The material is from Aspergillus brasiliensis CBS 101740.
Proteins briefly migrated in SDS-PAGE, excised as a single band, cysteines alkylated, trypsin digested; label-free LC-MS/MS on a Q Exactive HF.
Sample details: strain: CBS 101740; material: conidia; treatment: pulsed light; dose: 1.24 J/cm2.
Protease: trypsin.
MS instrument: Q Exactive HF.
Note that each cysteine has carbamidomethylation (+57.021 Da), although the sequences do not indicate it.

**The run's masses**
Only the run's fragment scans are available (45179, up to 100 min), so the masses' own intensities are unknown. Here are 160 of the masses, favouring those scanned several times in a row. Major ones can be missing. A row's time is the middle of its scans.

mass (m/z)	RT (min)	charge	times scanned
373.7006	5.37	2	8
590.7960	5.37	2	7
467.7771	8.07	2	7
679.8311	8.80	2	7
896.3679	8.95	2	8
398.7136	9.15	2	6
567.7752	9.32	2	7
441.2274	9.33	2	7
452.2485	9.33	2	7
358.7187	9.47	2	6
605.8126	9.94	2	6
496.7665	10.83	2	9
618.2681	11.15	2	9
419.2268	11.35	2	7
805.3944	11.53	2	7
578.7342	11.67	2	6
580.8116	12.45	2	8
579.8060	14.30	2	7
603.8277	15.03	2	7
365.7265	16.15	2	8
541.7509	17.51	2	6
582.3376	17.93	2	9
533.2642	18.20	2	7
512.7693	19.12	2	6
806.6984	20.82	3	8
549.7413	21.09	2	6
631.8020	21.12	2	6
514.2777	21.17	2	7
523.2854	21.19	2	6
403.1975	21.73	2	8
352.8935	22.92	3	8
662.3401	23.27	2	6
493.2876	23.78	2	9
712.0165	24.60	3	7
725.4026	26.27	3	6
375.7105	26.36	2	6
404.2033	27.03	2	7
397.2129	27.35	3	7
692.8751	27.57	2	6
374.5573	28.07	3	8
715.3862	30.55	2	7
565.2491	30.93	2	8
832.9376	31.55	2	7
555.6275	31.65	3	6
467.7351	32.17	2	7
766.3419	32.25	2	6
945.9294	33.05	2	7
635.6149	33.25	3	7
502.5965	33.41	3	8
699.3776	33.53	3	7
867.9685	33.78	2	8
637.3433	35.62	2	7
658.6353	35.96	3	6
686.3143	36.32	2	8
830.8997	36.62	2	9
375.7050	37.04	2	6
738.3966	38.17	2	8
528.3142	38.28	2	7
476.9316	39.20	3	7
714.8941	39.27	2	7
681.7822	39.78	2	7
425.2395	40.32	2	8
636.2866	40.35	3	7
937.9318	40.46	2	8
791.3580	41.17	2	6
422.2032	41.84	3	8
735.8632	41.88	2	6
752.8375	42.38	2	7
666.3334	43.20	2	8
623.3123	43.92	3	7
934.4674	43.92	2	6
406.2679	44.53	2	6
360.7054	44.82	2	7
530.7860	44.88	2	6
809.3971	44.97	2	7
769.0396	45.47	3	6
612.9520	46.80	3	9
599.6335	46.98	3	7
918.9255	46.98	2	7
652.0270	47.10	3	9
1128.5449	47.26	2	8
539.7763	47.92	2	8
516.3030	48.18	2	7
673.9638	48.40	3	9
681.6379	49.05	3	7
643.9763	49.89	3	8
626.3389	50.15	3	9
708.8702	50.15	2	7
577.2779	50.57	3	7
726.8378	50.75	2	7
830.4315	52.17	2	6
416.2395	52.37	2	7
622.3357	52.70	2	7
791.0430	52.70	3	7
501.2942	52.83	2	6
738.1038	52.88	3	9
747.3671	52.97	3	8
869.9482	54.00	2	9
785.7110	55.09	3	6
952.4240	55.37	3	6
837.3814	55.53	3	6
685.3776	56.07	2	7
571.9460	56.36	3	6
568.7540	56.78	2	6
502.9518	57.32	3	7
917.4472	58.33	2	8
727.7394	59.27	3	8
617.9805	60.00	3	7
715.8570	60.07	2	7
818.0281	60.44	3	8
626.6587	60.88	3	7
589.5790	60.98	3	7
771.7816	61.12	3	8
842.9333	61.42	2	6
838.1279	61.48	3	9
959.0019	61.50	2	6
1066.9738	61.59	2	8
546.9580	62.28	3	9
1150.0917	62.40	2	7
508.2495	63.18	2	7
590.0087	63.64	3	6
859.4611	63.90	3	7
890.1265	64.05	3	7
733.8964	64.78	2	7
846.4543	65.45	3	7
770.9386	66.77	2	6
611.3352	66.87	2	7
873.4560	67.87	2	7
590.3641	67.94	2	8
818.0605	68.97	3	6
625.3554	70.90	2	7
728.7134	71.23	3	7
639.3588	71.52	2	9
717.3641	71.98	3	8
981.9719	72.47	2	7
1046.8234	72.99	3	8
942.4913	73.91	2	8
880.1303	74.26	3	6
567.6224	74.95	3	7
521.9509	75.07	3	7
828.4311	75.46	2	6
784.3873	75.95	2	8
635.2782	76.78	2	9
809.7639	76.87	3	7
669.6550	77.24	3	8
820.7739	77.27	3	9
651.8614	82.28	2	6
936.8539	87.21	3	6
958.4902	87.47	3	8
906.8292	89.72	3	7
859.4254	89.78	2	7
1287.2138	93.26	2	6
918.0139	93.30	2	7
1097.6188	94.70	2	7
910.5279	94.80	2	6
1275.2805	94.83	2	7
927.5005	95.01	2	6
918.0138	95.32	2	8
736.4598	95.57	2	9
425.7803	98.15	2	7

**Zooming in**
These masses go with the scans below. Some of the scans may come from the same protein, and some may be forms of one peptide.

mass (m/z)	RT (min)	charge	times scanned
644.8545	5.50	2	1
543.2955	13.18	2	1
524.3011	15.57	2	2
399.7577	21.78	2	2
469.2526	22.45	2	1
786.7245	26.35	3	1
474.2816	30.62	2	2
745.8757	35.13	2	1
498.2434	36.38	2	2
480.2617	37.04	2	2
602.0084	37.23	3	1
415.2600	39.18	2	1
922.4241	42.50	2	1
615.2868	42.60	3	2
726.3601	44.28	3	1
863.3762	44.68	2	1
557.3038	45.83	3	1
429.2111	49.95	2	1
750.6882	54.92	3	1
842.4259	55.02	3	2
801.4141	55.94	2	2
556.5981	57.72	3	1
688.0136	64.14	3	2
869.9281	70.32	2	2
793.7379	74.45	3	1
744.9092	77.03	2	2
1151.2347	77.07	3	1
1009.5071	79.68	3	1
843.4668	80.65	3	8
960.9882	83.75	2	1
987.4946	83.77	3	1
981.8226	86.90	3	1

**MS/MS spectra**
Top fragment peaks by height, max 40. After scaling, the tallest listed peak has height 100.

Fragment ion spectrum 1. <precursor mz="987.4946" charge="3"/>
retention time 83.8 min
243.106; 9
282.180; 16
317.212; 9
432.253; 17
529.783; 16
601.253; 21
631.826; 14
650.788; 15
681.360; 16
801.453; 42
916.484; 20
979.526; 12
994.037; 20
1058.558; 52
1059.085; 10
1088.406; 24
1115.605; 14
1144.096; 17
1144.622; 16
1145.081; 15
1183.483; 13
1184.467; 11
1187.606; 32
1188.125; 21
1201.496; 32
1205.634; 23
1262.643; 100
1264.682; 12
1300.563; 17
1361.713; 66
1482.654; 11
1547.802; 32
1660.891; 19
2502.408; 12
What each peak is: 432.253 = y3, 801.453 = y7, 916.484 = y8, 1058.558 = y10, 529.783 = y10++, 1205.634 = y11, 1262.643 = y12, 631.826 = y12++, 1361.713 = y13, 681.360 = y13++, 1547.802 = y15, 1660.891 = y16, 994.037 = y19++, 1115.605 = y22++, 1144.096 = y23++, 1187.606 = y24++, 1088.406 = b12, 1201.496 = b13, 1300.563 = b14, 1183.483 = b13-H2O, 1184.467 = b13-NH3, 1482.654 = b16-H2O, 243.106 = int. GAN
Candidate sequences:
1) IGGDDESGDGANIVLSVVGFAADGQALKER [99%]

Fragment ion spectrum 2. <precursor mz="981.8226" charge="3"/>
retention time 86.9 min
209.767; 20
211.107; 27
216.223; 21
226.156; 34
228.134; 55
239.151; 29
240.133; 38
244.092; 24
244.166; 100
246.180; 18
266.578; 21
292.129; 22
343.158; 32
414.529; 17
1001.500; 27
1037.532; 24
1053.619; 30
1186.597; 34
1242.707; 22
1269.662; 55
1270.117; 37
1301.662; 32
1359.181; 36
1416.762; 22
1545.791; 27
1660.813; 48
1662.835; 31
What each peak is: 246.180 = y2, 1053.619 = y9, 1269.662 = y11, 1416.762 = y12, 1545.791 = y13, 1660.813 = y14, 1001.500 = y17++, 1186.597 = y21++, 228.134 = b2, 343.158 = b3, 211.107 = b2-NH3, 244.092 = int. QD
Candidate sequences:
1) VQDTGAGELADLIDEFSEGKIQFAYVK [90%]

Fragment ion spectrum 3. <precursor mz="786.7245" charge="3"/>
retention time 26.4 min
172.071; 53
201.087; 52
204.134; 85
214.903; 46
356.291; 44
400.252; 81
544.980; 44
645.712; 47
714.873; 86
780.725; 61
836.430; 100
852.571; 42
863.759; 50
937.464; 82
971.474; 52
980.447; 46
What each peak is: 204.134 = y2, 400.252 = y4, 714.873 = y13++, 836.430 = y15++, 937.464 = y17++, 201.087 = b2, 780.725 = p-H2O+++, 172.071 = int. GN
Candidate sequences:
1) EAGNLSDDKPEPVRGTYEPVGK [90%]

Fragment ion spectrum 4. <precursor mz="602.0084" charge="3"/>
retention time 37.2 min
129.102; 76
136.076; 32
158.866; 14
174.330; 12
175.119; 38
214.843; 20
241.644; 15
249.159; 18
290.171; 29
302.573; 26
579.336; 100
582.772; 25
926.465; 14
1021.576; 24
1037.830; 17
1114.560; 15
What each peak is: 175.119 = y1, 241.644 = y4++, 579.336 = y5, 290.171 = y5++, 1021.576 = y9
Candidate sequences:
1) VKQGQEITEVLPHGLR [90%]

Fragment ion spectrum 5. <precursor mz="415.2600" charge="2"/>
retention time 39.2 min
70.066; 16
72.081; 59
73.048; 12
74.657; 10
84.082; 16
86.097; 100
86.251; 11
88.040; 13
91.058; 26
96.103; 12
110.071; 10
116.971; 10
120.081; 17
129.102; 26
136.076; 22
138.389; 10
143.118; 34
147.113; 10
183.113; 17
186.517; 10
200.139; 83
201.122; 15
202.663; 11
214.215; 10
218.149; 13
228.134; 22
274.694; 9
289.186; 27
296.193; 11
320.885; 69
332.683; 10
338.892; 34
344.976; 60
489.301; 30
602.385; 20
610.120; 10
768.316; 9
What each peak is: 147.113 = y1, 218.149 = y2, 289.186 = y3, 489.301 = y5, 602.385 = y6, 228.134 = b2, 129.102 = y1-H2O, 201.122 = y2-NH3, 200.139 = a2, 84.082 = K-NH3 immonium, 86.097 = L/I immonium
Candidate sequences:
1) NLISLAAK [99%]

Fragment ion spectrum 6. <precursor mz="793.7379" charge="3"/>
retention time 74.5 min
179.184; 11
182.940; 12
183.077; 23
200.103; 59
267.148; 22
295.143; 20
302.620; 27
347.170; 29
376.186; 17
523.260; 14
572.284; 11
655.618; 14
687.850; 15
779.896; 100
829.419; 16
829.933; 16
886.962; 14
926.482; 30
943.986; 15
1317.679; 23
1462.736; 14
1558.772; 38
What each peak is: 926.482 = y8, 1317.679 = y11, 687.850 = y12++, 1558.772 = y14, 779.896 = y14++, 829.419 = y15++, 886.962 = y16++, 200.103 = b2, 347.170 = b3, 183.077 = b2-NH3, 267.148 = int. FF-CO, 295.143 = int. FF, 376.186 = int. FLD
Candidate sequences:
1) AQFFLDVPSGPFFGFNRPHAK [90%]

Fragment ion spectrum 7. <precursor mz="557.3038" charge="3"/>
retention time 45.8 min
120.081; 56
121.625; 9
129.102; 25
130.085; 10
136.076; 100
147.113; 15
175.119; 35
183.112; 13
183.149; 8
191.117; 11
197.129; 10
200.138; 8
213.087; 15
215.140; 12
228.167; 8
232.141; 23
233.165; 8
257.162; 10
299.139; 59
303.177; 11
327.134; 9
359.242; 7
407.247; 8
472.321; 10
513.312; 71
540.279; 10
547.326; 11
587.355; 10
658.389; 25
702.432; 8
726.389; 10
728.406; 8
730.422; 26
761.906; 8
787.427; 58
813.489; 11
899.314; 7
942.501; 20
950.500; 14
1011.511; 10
What each peak is: 175.119 = y1, 303.177 = y2, 513.312 = y4, 257.162 = y4++, 728.406 = y6, 726.389 = y12++, 761.906 = y13++, 730.422 = b6, 942.501 = b8, 1011.511 = b9-H2O, 191.117 = a2, 702.432 = a6, 120.081 = F immonium
Candidate sequences:
1) FALRIEPDSQPIQR [99%]
Further peaks fit a co-eluting peptide: YYEADLALR (2+, m/z 557.28): 327.134 = b2, 359.242 = y3, 472.321 = y4, 658.389 = y6, 787.427 = y7

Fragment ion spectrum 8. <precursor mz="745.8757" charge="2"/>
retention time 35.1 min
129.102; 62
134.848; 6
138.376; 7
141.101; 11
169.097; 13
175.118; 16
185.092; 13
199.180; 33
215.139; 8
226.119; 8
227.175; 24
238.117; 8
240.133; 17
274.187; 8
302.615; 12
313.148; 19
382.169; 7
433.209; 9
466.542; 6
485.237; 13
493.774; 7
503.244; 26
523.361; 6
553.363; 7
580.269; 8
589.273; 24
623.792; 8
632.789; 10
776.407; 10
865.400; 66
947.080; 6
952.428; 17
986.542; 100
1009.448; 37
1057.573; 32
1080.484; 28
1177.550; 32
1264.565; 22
What each peak is: 175.118 = y1, 865.400 = y7, 433.209 = y7++, 952.428 = y8, 1009.448 = y9, 1080.484 = y10, 1177.550 = y11, 589.273 = y11++, 1264.565 = y12, 632.789 = y12++, 227.175 = b2, 580.269 = y11-H2O++, 623.792 = y12-H2O++, 199.180 = a2, 141.101 = int. PA-CO, 169.097 = int. PA, 185.092 = int. SP, 226.119 = int. PAG, 313.148 = int. SPAG
Candidate sequences:
1) ILSPAGSPEATYER [99%]
Further peaks fit a co-eluting peptide: SSEKAPLSCLVAAR (2+, m/z 744.90): 503.244 = b5, 776.407 = y7, 986.542 = y9, 1057.573 = y10

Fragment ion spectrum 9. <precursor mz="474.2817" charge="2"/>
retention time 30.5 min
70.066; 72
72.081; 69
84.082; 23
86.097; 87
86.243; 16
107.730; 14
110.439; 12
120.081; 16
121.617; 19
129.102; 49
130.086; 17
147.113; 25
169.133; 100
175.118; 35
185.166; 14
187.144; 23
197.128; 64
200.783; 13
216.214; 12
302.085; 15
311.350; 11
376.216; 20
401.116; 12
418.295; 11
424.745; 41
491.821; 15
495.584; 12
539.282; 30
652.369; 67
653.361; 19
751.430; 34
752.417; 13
What each peak is: 147.113 = y1, 376.216 = y4, 539.282 = y5, 652.369 = y6, 751.430 = y7, 424.745 = y8++, 197.128 = b2, 129.102 = y1-H2O, 130.086 = y1-NH3, 169.133 = a2, 70.066 = P immonium, 72.081 = V immonium, 84.082 = K-NH3 immonium, 86.097 = L/I immonium
Candidate sequences:
1) VPVLYGTAK [99%]

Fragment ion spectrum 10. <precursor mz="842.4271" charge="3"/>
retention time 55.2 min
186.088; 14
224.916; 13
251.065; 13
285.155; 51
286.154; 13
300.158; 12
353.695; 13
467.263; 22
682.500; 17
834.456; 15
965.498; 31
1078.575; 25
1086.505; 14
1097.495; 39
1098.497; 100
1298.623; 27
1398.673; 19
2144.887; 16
What each peak is: no assignments
Candidate sequences: unassigned

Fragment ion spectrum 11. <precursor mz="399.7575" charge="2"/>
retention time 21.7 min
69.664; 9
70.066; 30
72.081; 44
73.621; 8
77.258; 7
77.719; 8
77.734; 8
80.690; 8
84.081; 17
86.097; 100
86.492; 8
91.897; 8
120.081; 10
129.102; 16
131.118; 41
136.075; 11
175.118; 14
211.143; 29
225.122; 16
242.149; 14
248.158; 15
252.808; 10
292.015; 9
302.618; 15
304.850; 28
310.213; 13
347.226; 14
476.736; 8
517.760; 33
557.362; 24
What each peak is: no assignments
Candidate sequences: no confident match

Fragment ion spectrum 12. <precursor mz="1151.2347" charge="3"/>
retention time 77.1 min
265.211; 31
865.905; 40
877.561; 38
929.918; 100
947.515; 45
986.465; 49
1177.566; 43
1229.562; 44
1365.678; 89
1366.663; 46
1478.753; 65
What each peak is: 947.515 = y10, 1365.678 = y14, 1478.753 = y15, 1229.562 = b11, 929.918 = b17++, 986.465 = b18++
Candidate sequences:
1) RGETHM(ox)AVSMLQEATAEILSTETSATQLSAAAK selected as M+2 [30%]
2) other [70%]

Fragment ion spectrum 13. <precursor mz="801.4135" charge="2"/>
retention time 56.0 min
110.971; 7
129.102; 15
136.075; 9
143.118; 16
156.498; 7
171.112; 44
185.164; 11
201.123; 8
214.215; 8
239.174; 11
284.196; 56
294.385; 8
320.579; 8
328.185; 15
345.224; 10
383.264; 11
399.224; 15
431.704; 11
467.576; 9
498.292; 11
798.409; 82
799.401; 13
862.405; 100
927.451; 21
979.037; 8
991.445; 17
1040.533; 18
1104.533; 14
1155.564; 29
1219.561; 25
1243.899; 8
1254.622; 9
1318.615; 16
What each peak is: 345.224 = y3, 862.405 = y8, 431.704 = y8++, 991.445 = y9, 1104.533 = y10, 1219.561 = y11, 1318.615 = y12, 171.112 = b2, 284.196 = b3, 383.264 = b4, 498.292 = b5, 798.409 = y8-CH4SO, 927.451 = y9-CH4SO, 1040.533 = y10-CH4SO, 1155.564 = y11-CH4SO, 1254.622 = y12-CH4SO, 143.118 = a2, 328.185 = int. LVD
Candidate sequences:
1) AVLVDLEPGTM(ox)DAVR [99%]

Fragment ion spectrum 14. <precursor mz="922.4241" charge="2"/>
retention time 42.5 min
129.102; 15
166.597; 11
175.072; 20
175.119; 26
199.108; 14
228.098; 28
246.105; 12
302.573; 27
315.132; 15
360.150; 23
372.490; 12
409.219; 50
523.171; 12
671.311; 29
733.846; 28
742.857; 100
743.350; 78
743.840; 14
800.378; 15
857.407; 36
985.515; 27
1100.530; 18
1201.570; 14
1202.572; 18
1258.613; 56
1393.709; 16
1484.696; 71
What each peak is: 175.119 = y1, 409.219 = y3, 671.311 = y5, 857.407 = y7, 985.515 = y8, 1100.530 = y9, 1201.570 = y10, 1258.613 = y11, 1484.696 = y13, 742.857 = y13++, 175.072 = b2, 246.105 = b3, 360.150 = b4, 733.846 = y13-H2O++, 228.098 = b3-H2O, 1202.572 = y10 13C
Candidate sequences:
1) SSANPEGTDKSVFDSFR [99%]

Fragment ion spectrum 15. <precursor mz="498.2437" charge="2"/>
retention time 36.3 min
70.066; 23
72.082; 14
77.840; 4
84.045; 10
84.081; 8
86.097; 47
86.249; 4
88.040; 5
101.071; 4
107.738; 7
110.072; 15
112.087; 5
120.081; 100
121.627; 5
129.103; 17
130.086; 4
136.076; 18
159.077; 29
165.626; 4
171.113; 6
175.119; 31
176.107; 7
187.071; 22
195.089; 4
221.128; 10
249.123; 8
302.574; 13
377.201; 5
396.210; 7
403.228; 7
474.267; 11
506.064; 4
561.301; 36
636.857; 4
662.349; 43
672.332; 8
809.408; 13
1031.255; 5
What each peak is: 175.119 = y1, 403.228 = y3, 474.267 = y4, 561.301 = y5, 662.349 = y6, 809.408 = y7, 187.071 = b2, 396.210 = y7-H2O++, 88.040 = a1, 159.077 = a2, 171.113 = int. AV, 221.128 = int. FT-CO, 249.123 = int. FT, 72.082 = V immonium, 84.045 = E-H2O immonium, 112.087 = R-NH3 immonium, 120.081 = F immonium
Candidate sequences:
1) DAFTSAVER [99%]

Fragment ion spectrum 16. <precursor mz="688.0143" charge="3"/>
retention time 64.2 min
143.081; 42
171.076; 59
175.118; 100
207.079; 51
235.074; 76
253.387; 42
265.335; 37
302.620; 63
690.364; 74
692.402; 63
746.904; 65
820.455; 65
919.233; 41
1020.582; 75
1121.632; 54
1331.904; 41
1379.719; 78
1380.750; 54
What each peak is: 175.118 = y1, 692.402 = y5, 820.455 = y6, 1020.582 = y8, 1121.632 = y9, 1379.719 = y12, 690.364 = y12++, 746.904 = y13++, 235.074 = b2, 171.076 = b2-CH4SO, 207.079 = a2
Candidate sequences:
1) M(ox)SSTFIGNSTSIQELFKR [90%]

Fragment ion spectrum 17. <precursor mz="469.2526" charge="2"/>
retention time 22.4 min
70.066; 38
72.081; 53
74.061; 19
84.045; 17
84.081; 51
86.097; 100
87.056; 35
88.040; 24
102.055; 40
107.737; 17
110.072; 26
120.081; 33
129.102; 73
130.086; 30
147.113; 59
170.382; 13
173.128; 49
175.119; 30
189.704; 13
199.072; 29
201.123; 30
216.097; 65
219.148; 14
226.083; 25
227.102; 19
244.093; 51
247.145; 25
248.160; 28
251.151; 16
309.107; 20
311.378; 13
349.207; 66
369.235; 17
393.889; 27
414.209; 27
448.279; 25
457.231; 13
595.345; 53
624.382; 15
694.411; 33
What each peak is: 147.113 = y1, 248.160 = y2, 349.207 = y3, 448.279 = y4, 595.345 = y5, 694.411 = y6, 244.093 = b2, 129.102 = y1-H2O, 130.086 = y1-NH3, 226.083 = b2-H2O, 87.056 = a1, 216.097 = a2, 173.128 = int. VT-CO, 201.123 = int. VT, 219.148 = int. VF-CO, 247.145 = int. VF, 72.081 = V immonium, 74.061 = T immonium, 84.045 = E-H2O immonium, 84.081 = K-NH3 immonium, 102.055 = E immonium, 120.081 = F immonium
Candidate sequences:
1) NEVFVTTK [99%]

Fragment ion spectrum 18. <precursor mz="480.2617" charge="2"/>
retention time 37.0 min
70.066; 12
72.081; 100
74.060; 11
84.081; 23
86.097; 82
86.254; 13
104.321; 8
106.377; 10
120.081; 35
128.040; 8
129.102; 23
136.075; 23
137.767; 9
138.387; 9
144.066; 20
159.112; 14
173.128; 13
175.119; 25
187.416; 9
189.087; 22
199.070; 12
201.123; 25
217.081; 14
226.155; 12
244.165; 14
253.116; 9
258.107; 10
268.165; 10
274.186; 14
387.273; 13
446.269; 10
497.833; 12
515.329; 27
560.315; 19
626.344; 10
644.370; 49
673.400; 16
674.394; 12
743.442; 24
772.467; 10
What each peak is: 175.119 = y1, 274.186 = y2, 387.273 = y3, 515.329 = y4, 644.370 = y5, 743.442 = y6, 217.081 = b2, 199.070 = b2-H2O, 189.087 = a2, 173.128 = int. TV-CO, 201.123 = int. TV, 258.107 = int. EQ, 72.081 = V immonium, 74.060 = T immonium, 86.097 = L/I immonium
Candidate sequences:
1) DTVEQLVR [99%]

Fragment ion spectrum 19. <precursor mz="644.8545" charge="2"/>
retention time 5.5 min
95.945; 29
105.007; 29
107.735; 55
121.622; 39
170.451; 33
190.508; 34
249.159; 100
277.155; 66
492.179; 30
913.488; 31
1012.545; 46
What each peak is: 913.488 = y9, 1012.545 = y10, 277.155 = b2, 249.159 = a2
Candidate sequences:
1) YIVQATGHSGKK [60%]
2) other [40%]

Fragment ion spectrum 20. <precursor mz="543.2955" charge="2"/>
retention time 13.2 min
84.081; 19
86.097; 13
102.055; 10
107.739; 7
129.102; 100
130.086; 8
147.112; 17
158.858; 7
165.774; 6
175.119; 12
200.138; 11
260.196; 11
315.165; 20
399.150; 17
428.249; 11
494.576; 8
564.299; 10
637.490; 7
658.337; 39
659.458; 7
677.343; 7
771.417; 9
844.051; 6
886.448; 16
What each peak is: 147.112 = y1, 260.196 = y2, 658.337 = y6, 771.417 = y7, 886.448 = y8, 200.138 = b2, 315.165 = b3, 428.249 = b4, 129.102 = y1-H2O, 130.086 = y1-NH3, 399.150 = int. PADD, 84.081 = K-NH3 immonium, 86.097 = L/I immonium
Candidate sequences:
1) AKDIPADDLK [99%]

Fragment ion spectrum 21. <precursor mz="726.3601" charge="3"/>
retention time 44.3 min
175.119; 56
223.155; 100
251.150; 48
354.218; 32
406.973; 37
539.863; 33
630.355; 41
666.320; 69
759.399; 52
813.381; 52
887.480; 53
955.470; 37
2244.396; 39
What each peak is: 175.119 = y1, 630.355 = y6, 759.399 = y7, 251.150 = b2, 666.320 = b6, 813.381 = b7, 223.155 = a2
Candidate sequences:
1) HIDTAQFYANEKEVGDAIR [90%]

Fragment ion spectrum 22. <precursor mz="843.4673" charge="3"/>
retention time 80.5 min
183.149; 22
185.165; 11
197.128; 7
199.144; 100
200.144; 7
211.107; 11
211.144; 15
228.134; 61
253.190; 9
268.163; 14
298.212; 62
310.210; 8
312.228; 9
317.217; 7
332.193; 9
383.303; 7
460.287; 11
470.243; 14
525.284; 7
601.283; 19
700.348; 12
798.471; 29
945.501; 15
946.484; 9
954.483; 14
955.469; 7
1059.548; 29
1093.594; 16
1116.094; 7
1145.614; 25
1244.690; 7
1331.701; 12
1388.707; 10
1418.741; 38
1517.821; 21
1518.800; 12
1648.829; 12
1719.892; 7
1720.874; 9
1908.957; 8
What each peak is: 317.217 = y3, 798.471 = y8, 1093.594 = y21++, 228.134 = b2, 211.107 = b2-NH3
Candidate sequences:
1) INIPVLVLHGDDDQ(deam)VVPIEAAGLK selected as M+2 [60%]
2) other [40%]

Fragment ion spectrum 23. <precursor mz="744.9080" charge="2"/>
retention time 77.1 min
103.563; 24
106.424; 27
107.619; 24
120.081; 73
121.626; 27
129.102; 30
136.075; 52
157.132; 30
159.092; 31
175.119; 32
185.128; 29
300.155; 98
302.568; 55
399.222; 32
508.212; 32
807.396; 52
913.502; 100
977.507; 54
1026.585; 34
What each peak is: 175.119 = y1, 508.212 = y4, 807.396 = y7, 977.507 = y9, 185.128 = b2, 300.155 = b3, 399.222 = b4, 913.502 = y9-CH4SO, 1026.585 = y10-CH4SO, 157.132 = a2
Candidate sequences:
1) LADVLGLSLVGM(ox)ER [99%]

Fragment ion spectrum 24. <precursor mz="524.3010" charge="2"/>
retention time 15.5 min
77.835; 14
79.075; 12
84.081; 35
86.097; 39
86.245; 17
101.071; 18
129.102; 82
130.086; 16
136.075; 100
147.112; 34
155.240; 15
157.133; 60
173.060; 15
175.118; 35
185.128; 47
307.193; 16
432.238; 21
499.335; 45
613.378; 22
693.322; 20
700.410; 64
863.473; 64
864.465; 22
What each peak is: 175.118 = y1, 499.335 = y4, 613.378 = y5, 307.193 = y5++, 700.410 = y6, 863.473 = y7, 432.238 = y7++, 185.128 = b2, 157.133 = a2, 84.081 = K-NH3 immonium, 86.097 = L/I immonium, 136.075 = Y immonium
Candidate sequences:
1) ALYSNPVKR [99%]

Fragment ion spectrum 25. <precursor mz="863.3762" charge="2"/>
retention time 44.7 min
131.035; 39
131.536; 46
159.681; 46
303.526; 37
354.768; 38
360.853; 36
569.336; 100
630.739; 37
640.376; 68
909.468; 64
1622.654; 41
What each peak is: 569.336 = y5, 640.376 = y6, 909.468 = y9
Candidate sequences:
1) NDDNDGWGPDAPPVTR [60%]
2) other [40%]

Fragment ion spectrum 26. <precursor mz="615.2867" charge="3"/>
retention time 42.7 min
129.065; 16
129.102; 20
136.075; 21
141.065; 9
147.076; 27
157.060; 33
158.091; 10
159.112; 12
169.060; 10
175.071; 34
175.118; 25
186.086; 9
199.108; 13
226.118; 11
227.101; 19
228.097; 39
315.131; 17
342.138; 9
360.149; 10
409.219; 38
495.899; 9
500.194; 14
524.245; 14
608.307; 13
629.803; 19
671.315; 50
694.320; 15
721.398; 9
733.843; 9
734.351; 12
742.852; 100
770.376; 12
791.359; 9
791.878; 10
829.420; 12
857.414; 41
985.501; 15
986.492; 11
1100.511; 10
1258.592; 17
The same neutral mass as scan 14, in a different charge state and at about the same time. Shared peaks include scan 14's b4, y1, y3, y5, y7, y8, y11 and y13++.
What each peak is: 175.118 = y1, 409.219 = y3, 524.245 = y4, 671.315 = y5, 770.376 = y6, 857.414 = y7, 985.501 = y8, 1258.592 = y11, 629.803 = y11++, 694.320 = y12++, 742.852 = y13++, 175.071 = b2, 360.149 = b4, 158.091 = y1-NH3, 733.843 = y13-H2O++, 734.351 = y13-NH3++, 791.359 = y14-NH3++, 157.060 = b2-H2O, 228.097 = b3-H2O, 342.138 = b4-H2O, 147.076 = a2, 186.086 = int. AN, 199.108 = int. PE-CO, 227.101 = int. PE, 500.194 = int. PEGTD
Candidate sequences:
1) SSANPEGTDKSVFDSFR [99%]

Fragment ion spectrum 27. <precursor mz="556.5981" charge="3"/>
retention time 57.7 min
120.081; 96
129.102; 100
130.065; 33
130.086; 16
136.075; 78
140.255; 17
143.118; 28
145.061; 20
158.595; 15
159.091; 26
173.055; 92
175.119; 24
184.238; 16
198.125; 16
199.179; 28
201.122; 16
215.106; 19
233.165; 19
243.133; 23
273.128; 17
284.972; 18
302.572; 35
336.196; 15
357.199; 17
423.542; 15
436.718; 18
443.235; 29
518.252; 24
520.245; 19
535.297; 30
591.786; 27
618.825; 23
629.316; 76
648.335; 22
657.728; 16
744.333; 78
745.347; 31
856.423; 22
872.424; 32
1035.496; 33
What each peak is: 175.119 = y1, 443.235 = y4, 629.316 = y5, 744.333 = y6, 872.424 = y7, 436.718 = y7++, 1035.496 = y8, 518.252 = y8++, 591.786 = y9++, 648.335 = y10++, 173.055 = b2, 520.245 = b9++, 145.061 = a2, 243.133 = int. EL, 120.081 = F immonium, 136.075 = Y immonium, 159.091 = W immonium
Candidate sequences:
1) DGAELFYKDWGNPR [99%]

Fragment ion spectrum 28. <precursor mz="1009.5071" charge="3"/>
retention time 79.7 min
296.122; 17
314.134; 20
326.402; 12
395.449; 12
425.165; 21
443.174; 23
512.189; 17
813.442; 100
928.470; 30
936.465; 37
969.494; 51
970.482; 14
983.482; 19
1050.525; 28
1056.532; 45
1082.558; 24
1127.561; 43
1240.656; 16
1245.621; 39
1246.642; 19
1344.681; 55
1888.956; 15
What each peak is: 813.442 = y7, 928.470 = y8, 1056.532 = y9, 1127.561 = y10, 1240.656 = y11, 983.482 = b9, 1082.558 = b10, 1245.621 = b11, 1344.681 = b12, 296.122 = int. PES-H2O, 314.134 = int. PES, 443.174 = int. PESE
Candidate sequences:
1) EVSFNVHGIVYVPESELAQDPLEAEVR [90%]

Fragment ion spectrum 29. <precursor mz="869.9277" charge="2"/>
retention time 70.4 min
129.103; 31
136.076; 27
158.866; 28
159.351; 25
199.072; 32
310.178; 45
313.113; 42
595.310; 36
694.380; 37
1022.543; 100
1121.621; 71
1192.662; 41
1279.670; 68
What each peak is: 310.178 = y2, 595.310 = y5, 694.380 = y6, 1022.543 = y9, 1121.621 = y10, 1192.662 = y11, 129.103 = y1-H2O, 313.113 = b3-H2O, 136.076 = Y immonium
Candidate sequences:
1) ENSESAVNTLVDAVYK [90%]

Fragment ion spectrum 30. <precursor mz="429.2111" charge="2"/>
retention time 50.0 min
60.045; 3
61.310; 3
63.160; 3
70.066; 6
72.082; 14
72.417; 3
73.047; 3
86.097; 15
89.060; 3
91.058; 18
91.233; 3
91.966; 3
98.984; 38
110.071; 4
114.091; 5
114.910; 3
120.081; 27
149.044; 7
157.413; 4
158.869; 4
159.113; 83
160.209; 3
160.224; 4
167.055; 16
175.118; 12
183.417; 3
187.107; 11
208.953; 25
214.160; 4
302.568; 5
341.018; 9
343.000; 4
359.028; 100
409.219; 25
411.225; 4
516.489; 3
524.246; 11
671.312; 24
Compared with scan 14, this peptide measures about 986.43 Da lighter. The peaks in common include that scan's y1, y3 and y5.
What each peak is: 175.118 = y1, 409.219 = y3, 524.246 = y4, 671.312 = y5, 187.107 = b2, 60.045 = a1, 159.113 = a2, 72.082 = V immonium, 120.081 = F immonium
Candidate sequences:
1) SVFDSFR [95%]

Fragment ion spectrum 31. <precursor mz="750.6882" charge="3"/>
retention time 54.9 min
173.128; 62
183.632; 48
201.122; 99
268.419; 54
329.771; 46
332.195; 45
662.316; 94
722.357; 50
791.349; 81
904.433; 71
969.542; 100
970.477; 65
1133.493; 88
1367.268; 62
What each peak is: 332.195 = y3, 662.316 = y6, 791.349 = y7, 904.433 = y8, 1133.493 = y11, 970.477 = b9
Candidate sequences:
1) VGDKLDLDNFGGDIETNDGQK [90%]

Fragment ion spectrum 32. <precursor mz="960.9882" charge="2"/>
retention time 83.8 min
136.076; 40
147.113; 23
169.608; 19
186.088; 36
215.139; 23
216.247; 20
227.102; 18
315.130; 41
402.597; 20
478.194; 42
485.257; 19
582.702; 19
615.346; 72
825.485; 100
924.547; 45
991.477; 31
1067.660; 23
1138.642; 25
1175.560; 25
What each peak is: 147.113 = y1, 615.346 = y6, 825.485 = y8, 924.547 = y9, 1138.642 = y11, 315.130 = b3, 478.194 = b4, 186.088 = int. AN, 136.076 = Y immonium
Candidate sequences:
1) (ac)-SANYSFADVVPLPNSAVK [90%]

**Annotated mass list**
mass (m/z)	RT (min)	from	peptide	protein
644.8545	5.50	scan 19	YIVQATGHSGKK (uncertain)	FAD/NAD(P)-binding domain-containing protein (A0A1L9UHM4), if the peptide is right
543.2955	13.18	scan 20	AKDIPADDLK	Uncharacterized protein (A0A1L9UST2)
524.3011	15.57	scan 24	ALYSNPVKR	Uncharacterized protein (A0A1L9UST2)
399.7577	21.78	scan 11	unknown	-
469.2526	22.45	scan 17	NEVFVTTK	D-xylose reductase [NAD(P)H] (A0A1L9U8C0)
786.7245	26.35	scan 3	EAGNLSDDKPEPVRGTYEPVGK	Actin binding protein (A0A1L9U2R1)
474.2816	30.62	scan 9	VPVLYGTAK	RmlD-like substrate binding domain-containing protein (A0A1L9UW25)
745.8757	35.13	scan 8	ILSPAGSPEATYER	D-xylose reductase [NAD(P)H] (A0A1L9U8C0)
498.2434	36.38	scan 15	DAFTSAVER	Uncharacterized protein (A0A1L9UGI8)
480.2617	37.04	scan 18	DTVEQLVR	Uncharacterized protein (A0A1L9UGI8)
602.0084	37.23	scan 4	VKQGQEITEVLPHGLR	FAD/NAD(P)-binding domain-containing protein (A0A1L9UHM4)
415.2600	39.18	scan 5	NLISLAAK	NmrA-like domain-containing protein (A0A1L9U7E2)
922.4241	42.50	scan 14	SSANPEGTDKSVFDSFR	AB hydrolase-1 domain-containing protein (A0A1L9U3X5)
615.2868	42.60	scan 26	SSANPEGTDKSVFDSFR	AB hydrolase-1 domain-containing protein (A0A1L9U3X5)
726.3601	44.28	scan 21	HIDTAQFYANEKEVGDAIR	D-xylose reductase [NAD(P)H] (A0A1L9U8C0)
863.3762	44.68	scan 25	NDDNDGWGPDAPPVTR (uncertain)	Actin binding protein (A0A1L9U2R1), if the peptide is right
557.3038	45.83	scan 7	FALRIEPDSQPIQR	Uncharacterized protein (A0A1L9UST2)
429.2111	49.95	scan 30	SVFDSFR	AB hydrolase-1 domain-containing protein (A0A1L9U3X5)
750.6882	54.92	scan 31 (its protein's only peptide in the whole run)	VGDKLDLDNFGGDIETNDGQK	thioredoxin-dependent peroxiredoxin (A0A1L9UII2) (rests on one peptide)
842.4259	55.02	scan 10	unknown	-
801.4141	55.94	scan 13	AVLVDLEPGTM(ox)DAVR	Tubulin beta chain (A0A1L9UQR6)
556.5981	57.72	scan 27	DGAELFYKDWGNPR	AB hydrolase-1 domain-containing protein (A0A1L9U3X5)
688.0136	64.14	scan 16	M(ox)SSTFIGNSTSIQELFKR	Tubulin beta chain (A0A1L9UQR6)
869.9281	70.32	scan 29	ENSESAVNTLVDAVYK	RmlD-like substrate binding domain-containing protein (A0A1L9UW25)
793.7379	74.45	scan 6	AQFFLDVPSGPFFGFNRPHAK	AB hydrolase-1 domain-containing protein (A0A1L9U3X5)
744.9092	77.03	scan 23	LADVLGLSLVGM(ox)ER	RmlD-like substrate binding domain-containing protein (A0A1L9UW25)
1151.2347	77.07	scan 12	RGETHM(ox)AVSMLQEATAEILSTETSATQLSAAAK selected as M+2 (only a guess)	Nephrocystin 3-like N-terminal domain-containing protein (A0A1L9U3L0), if the peptide is right
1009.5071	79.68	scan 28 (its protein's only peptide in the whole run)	EVSFNVHGIVYVPESELAQDPLEAEVR	GOLD domain-containing protein (A0A1L9UQI3) (rests on one peptide)
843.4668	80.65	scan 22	INIPVLVLHGDDDQ(deam)VVPIEAAGLK selected as M+2 (uncertain)	AB hydrolase-1 domain-containing protein (A0A1L9U3X5), if the peptide is right
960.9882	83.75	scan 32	(ac)-SANYSFADVVPLPNSAVK	D-xylose reductase [NAD(P)H] (A0A1L9U8C0)
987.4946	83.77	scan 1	IGGDDESGDGANIVLSVVGFAADGQALKER	Uncharacterized protein (A0A1L9UGI8)
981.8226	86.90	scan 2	VQDTGAGELADLIDEFSEGKIQFAYVK	Actin binding protein (A0A1L9U2R1)

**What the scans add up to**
- Scans 1, 15 and 18: 3 peptides of Uncharacterized protein (ASPBRDRAFT_197465, A0A1L9UGI8). These scans cover residues 74-103 and 216-232 of its 260 residues.
- Scans 2 and 3: 2 peptides of Actin binding protein (ASPBRDRAFT_49283, A0A1L9U2R1). These scans cover residues 64-90 and 286-307 of its 791 residues. Scan 25 may belong here too.
- Scans 6, 14, 26, 27 and 30: 4 peptides of AB hydrolase-1 domain-containing protein (ASPBRDRAFT_49006, A0A1L9U3X5). These scans cover residues 8-21, 131-147 and 155-175 of its 276 residues. Scan 22 may belong here too.
- Scans 7, 20 and 24: 3 peptides of Uncharacterized protein (ASPBRDRAFT_147034, A0A1L9UST2). These scans cover residues 102-115, 264-273 and 330-338 of its 833 residues.
- Scans 8, 17, 21 and 32: 4 peptides of D-xylose reductase [NAD(P)H] (ASPBRDRAFT_78137, A0A1L9U8C0). These scans cover residues 2-19, 49-67 and 74-95 of its 283 residues.
- Scans 9, 23 and 29: 3 peptides of RmlD-like substrate binding domain-containing protein (ASPBRDRAFT_38094, A0A1L9UW25). These scans cover residues 172-196 and 262-275 of its 324 residues.
- Scans 13 and 16: 2 peptides of Tubulin beta chain (ASPBRDRAFT_41588, A0A1L9UQR6). These scans cover residues 63-77 and 363-380 of its 447 residues.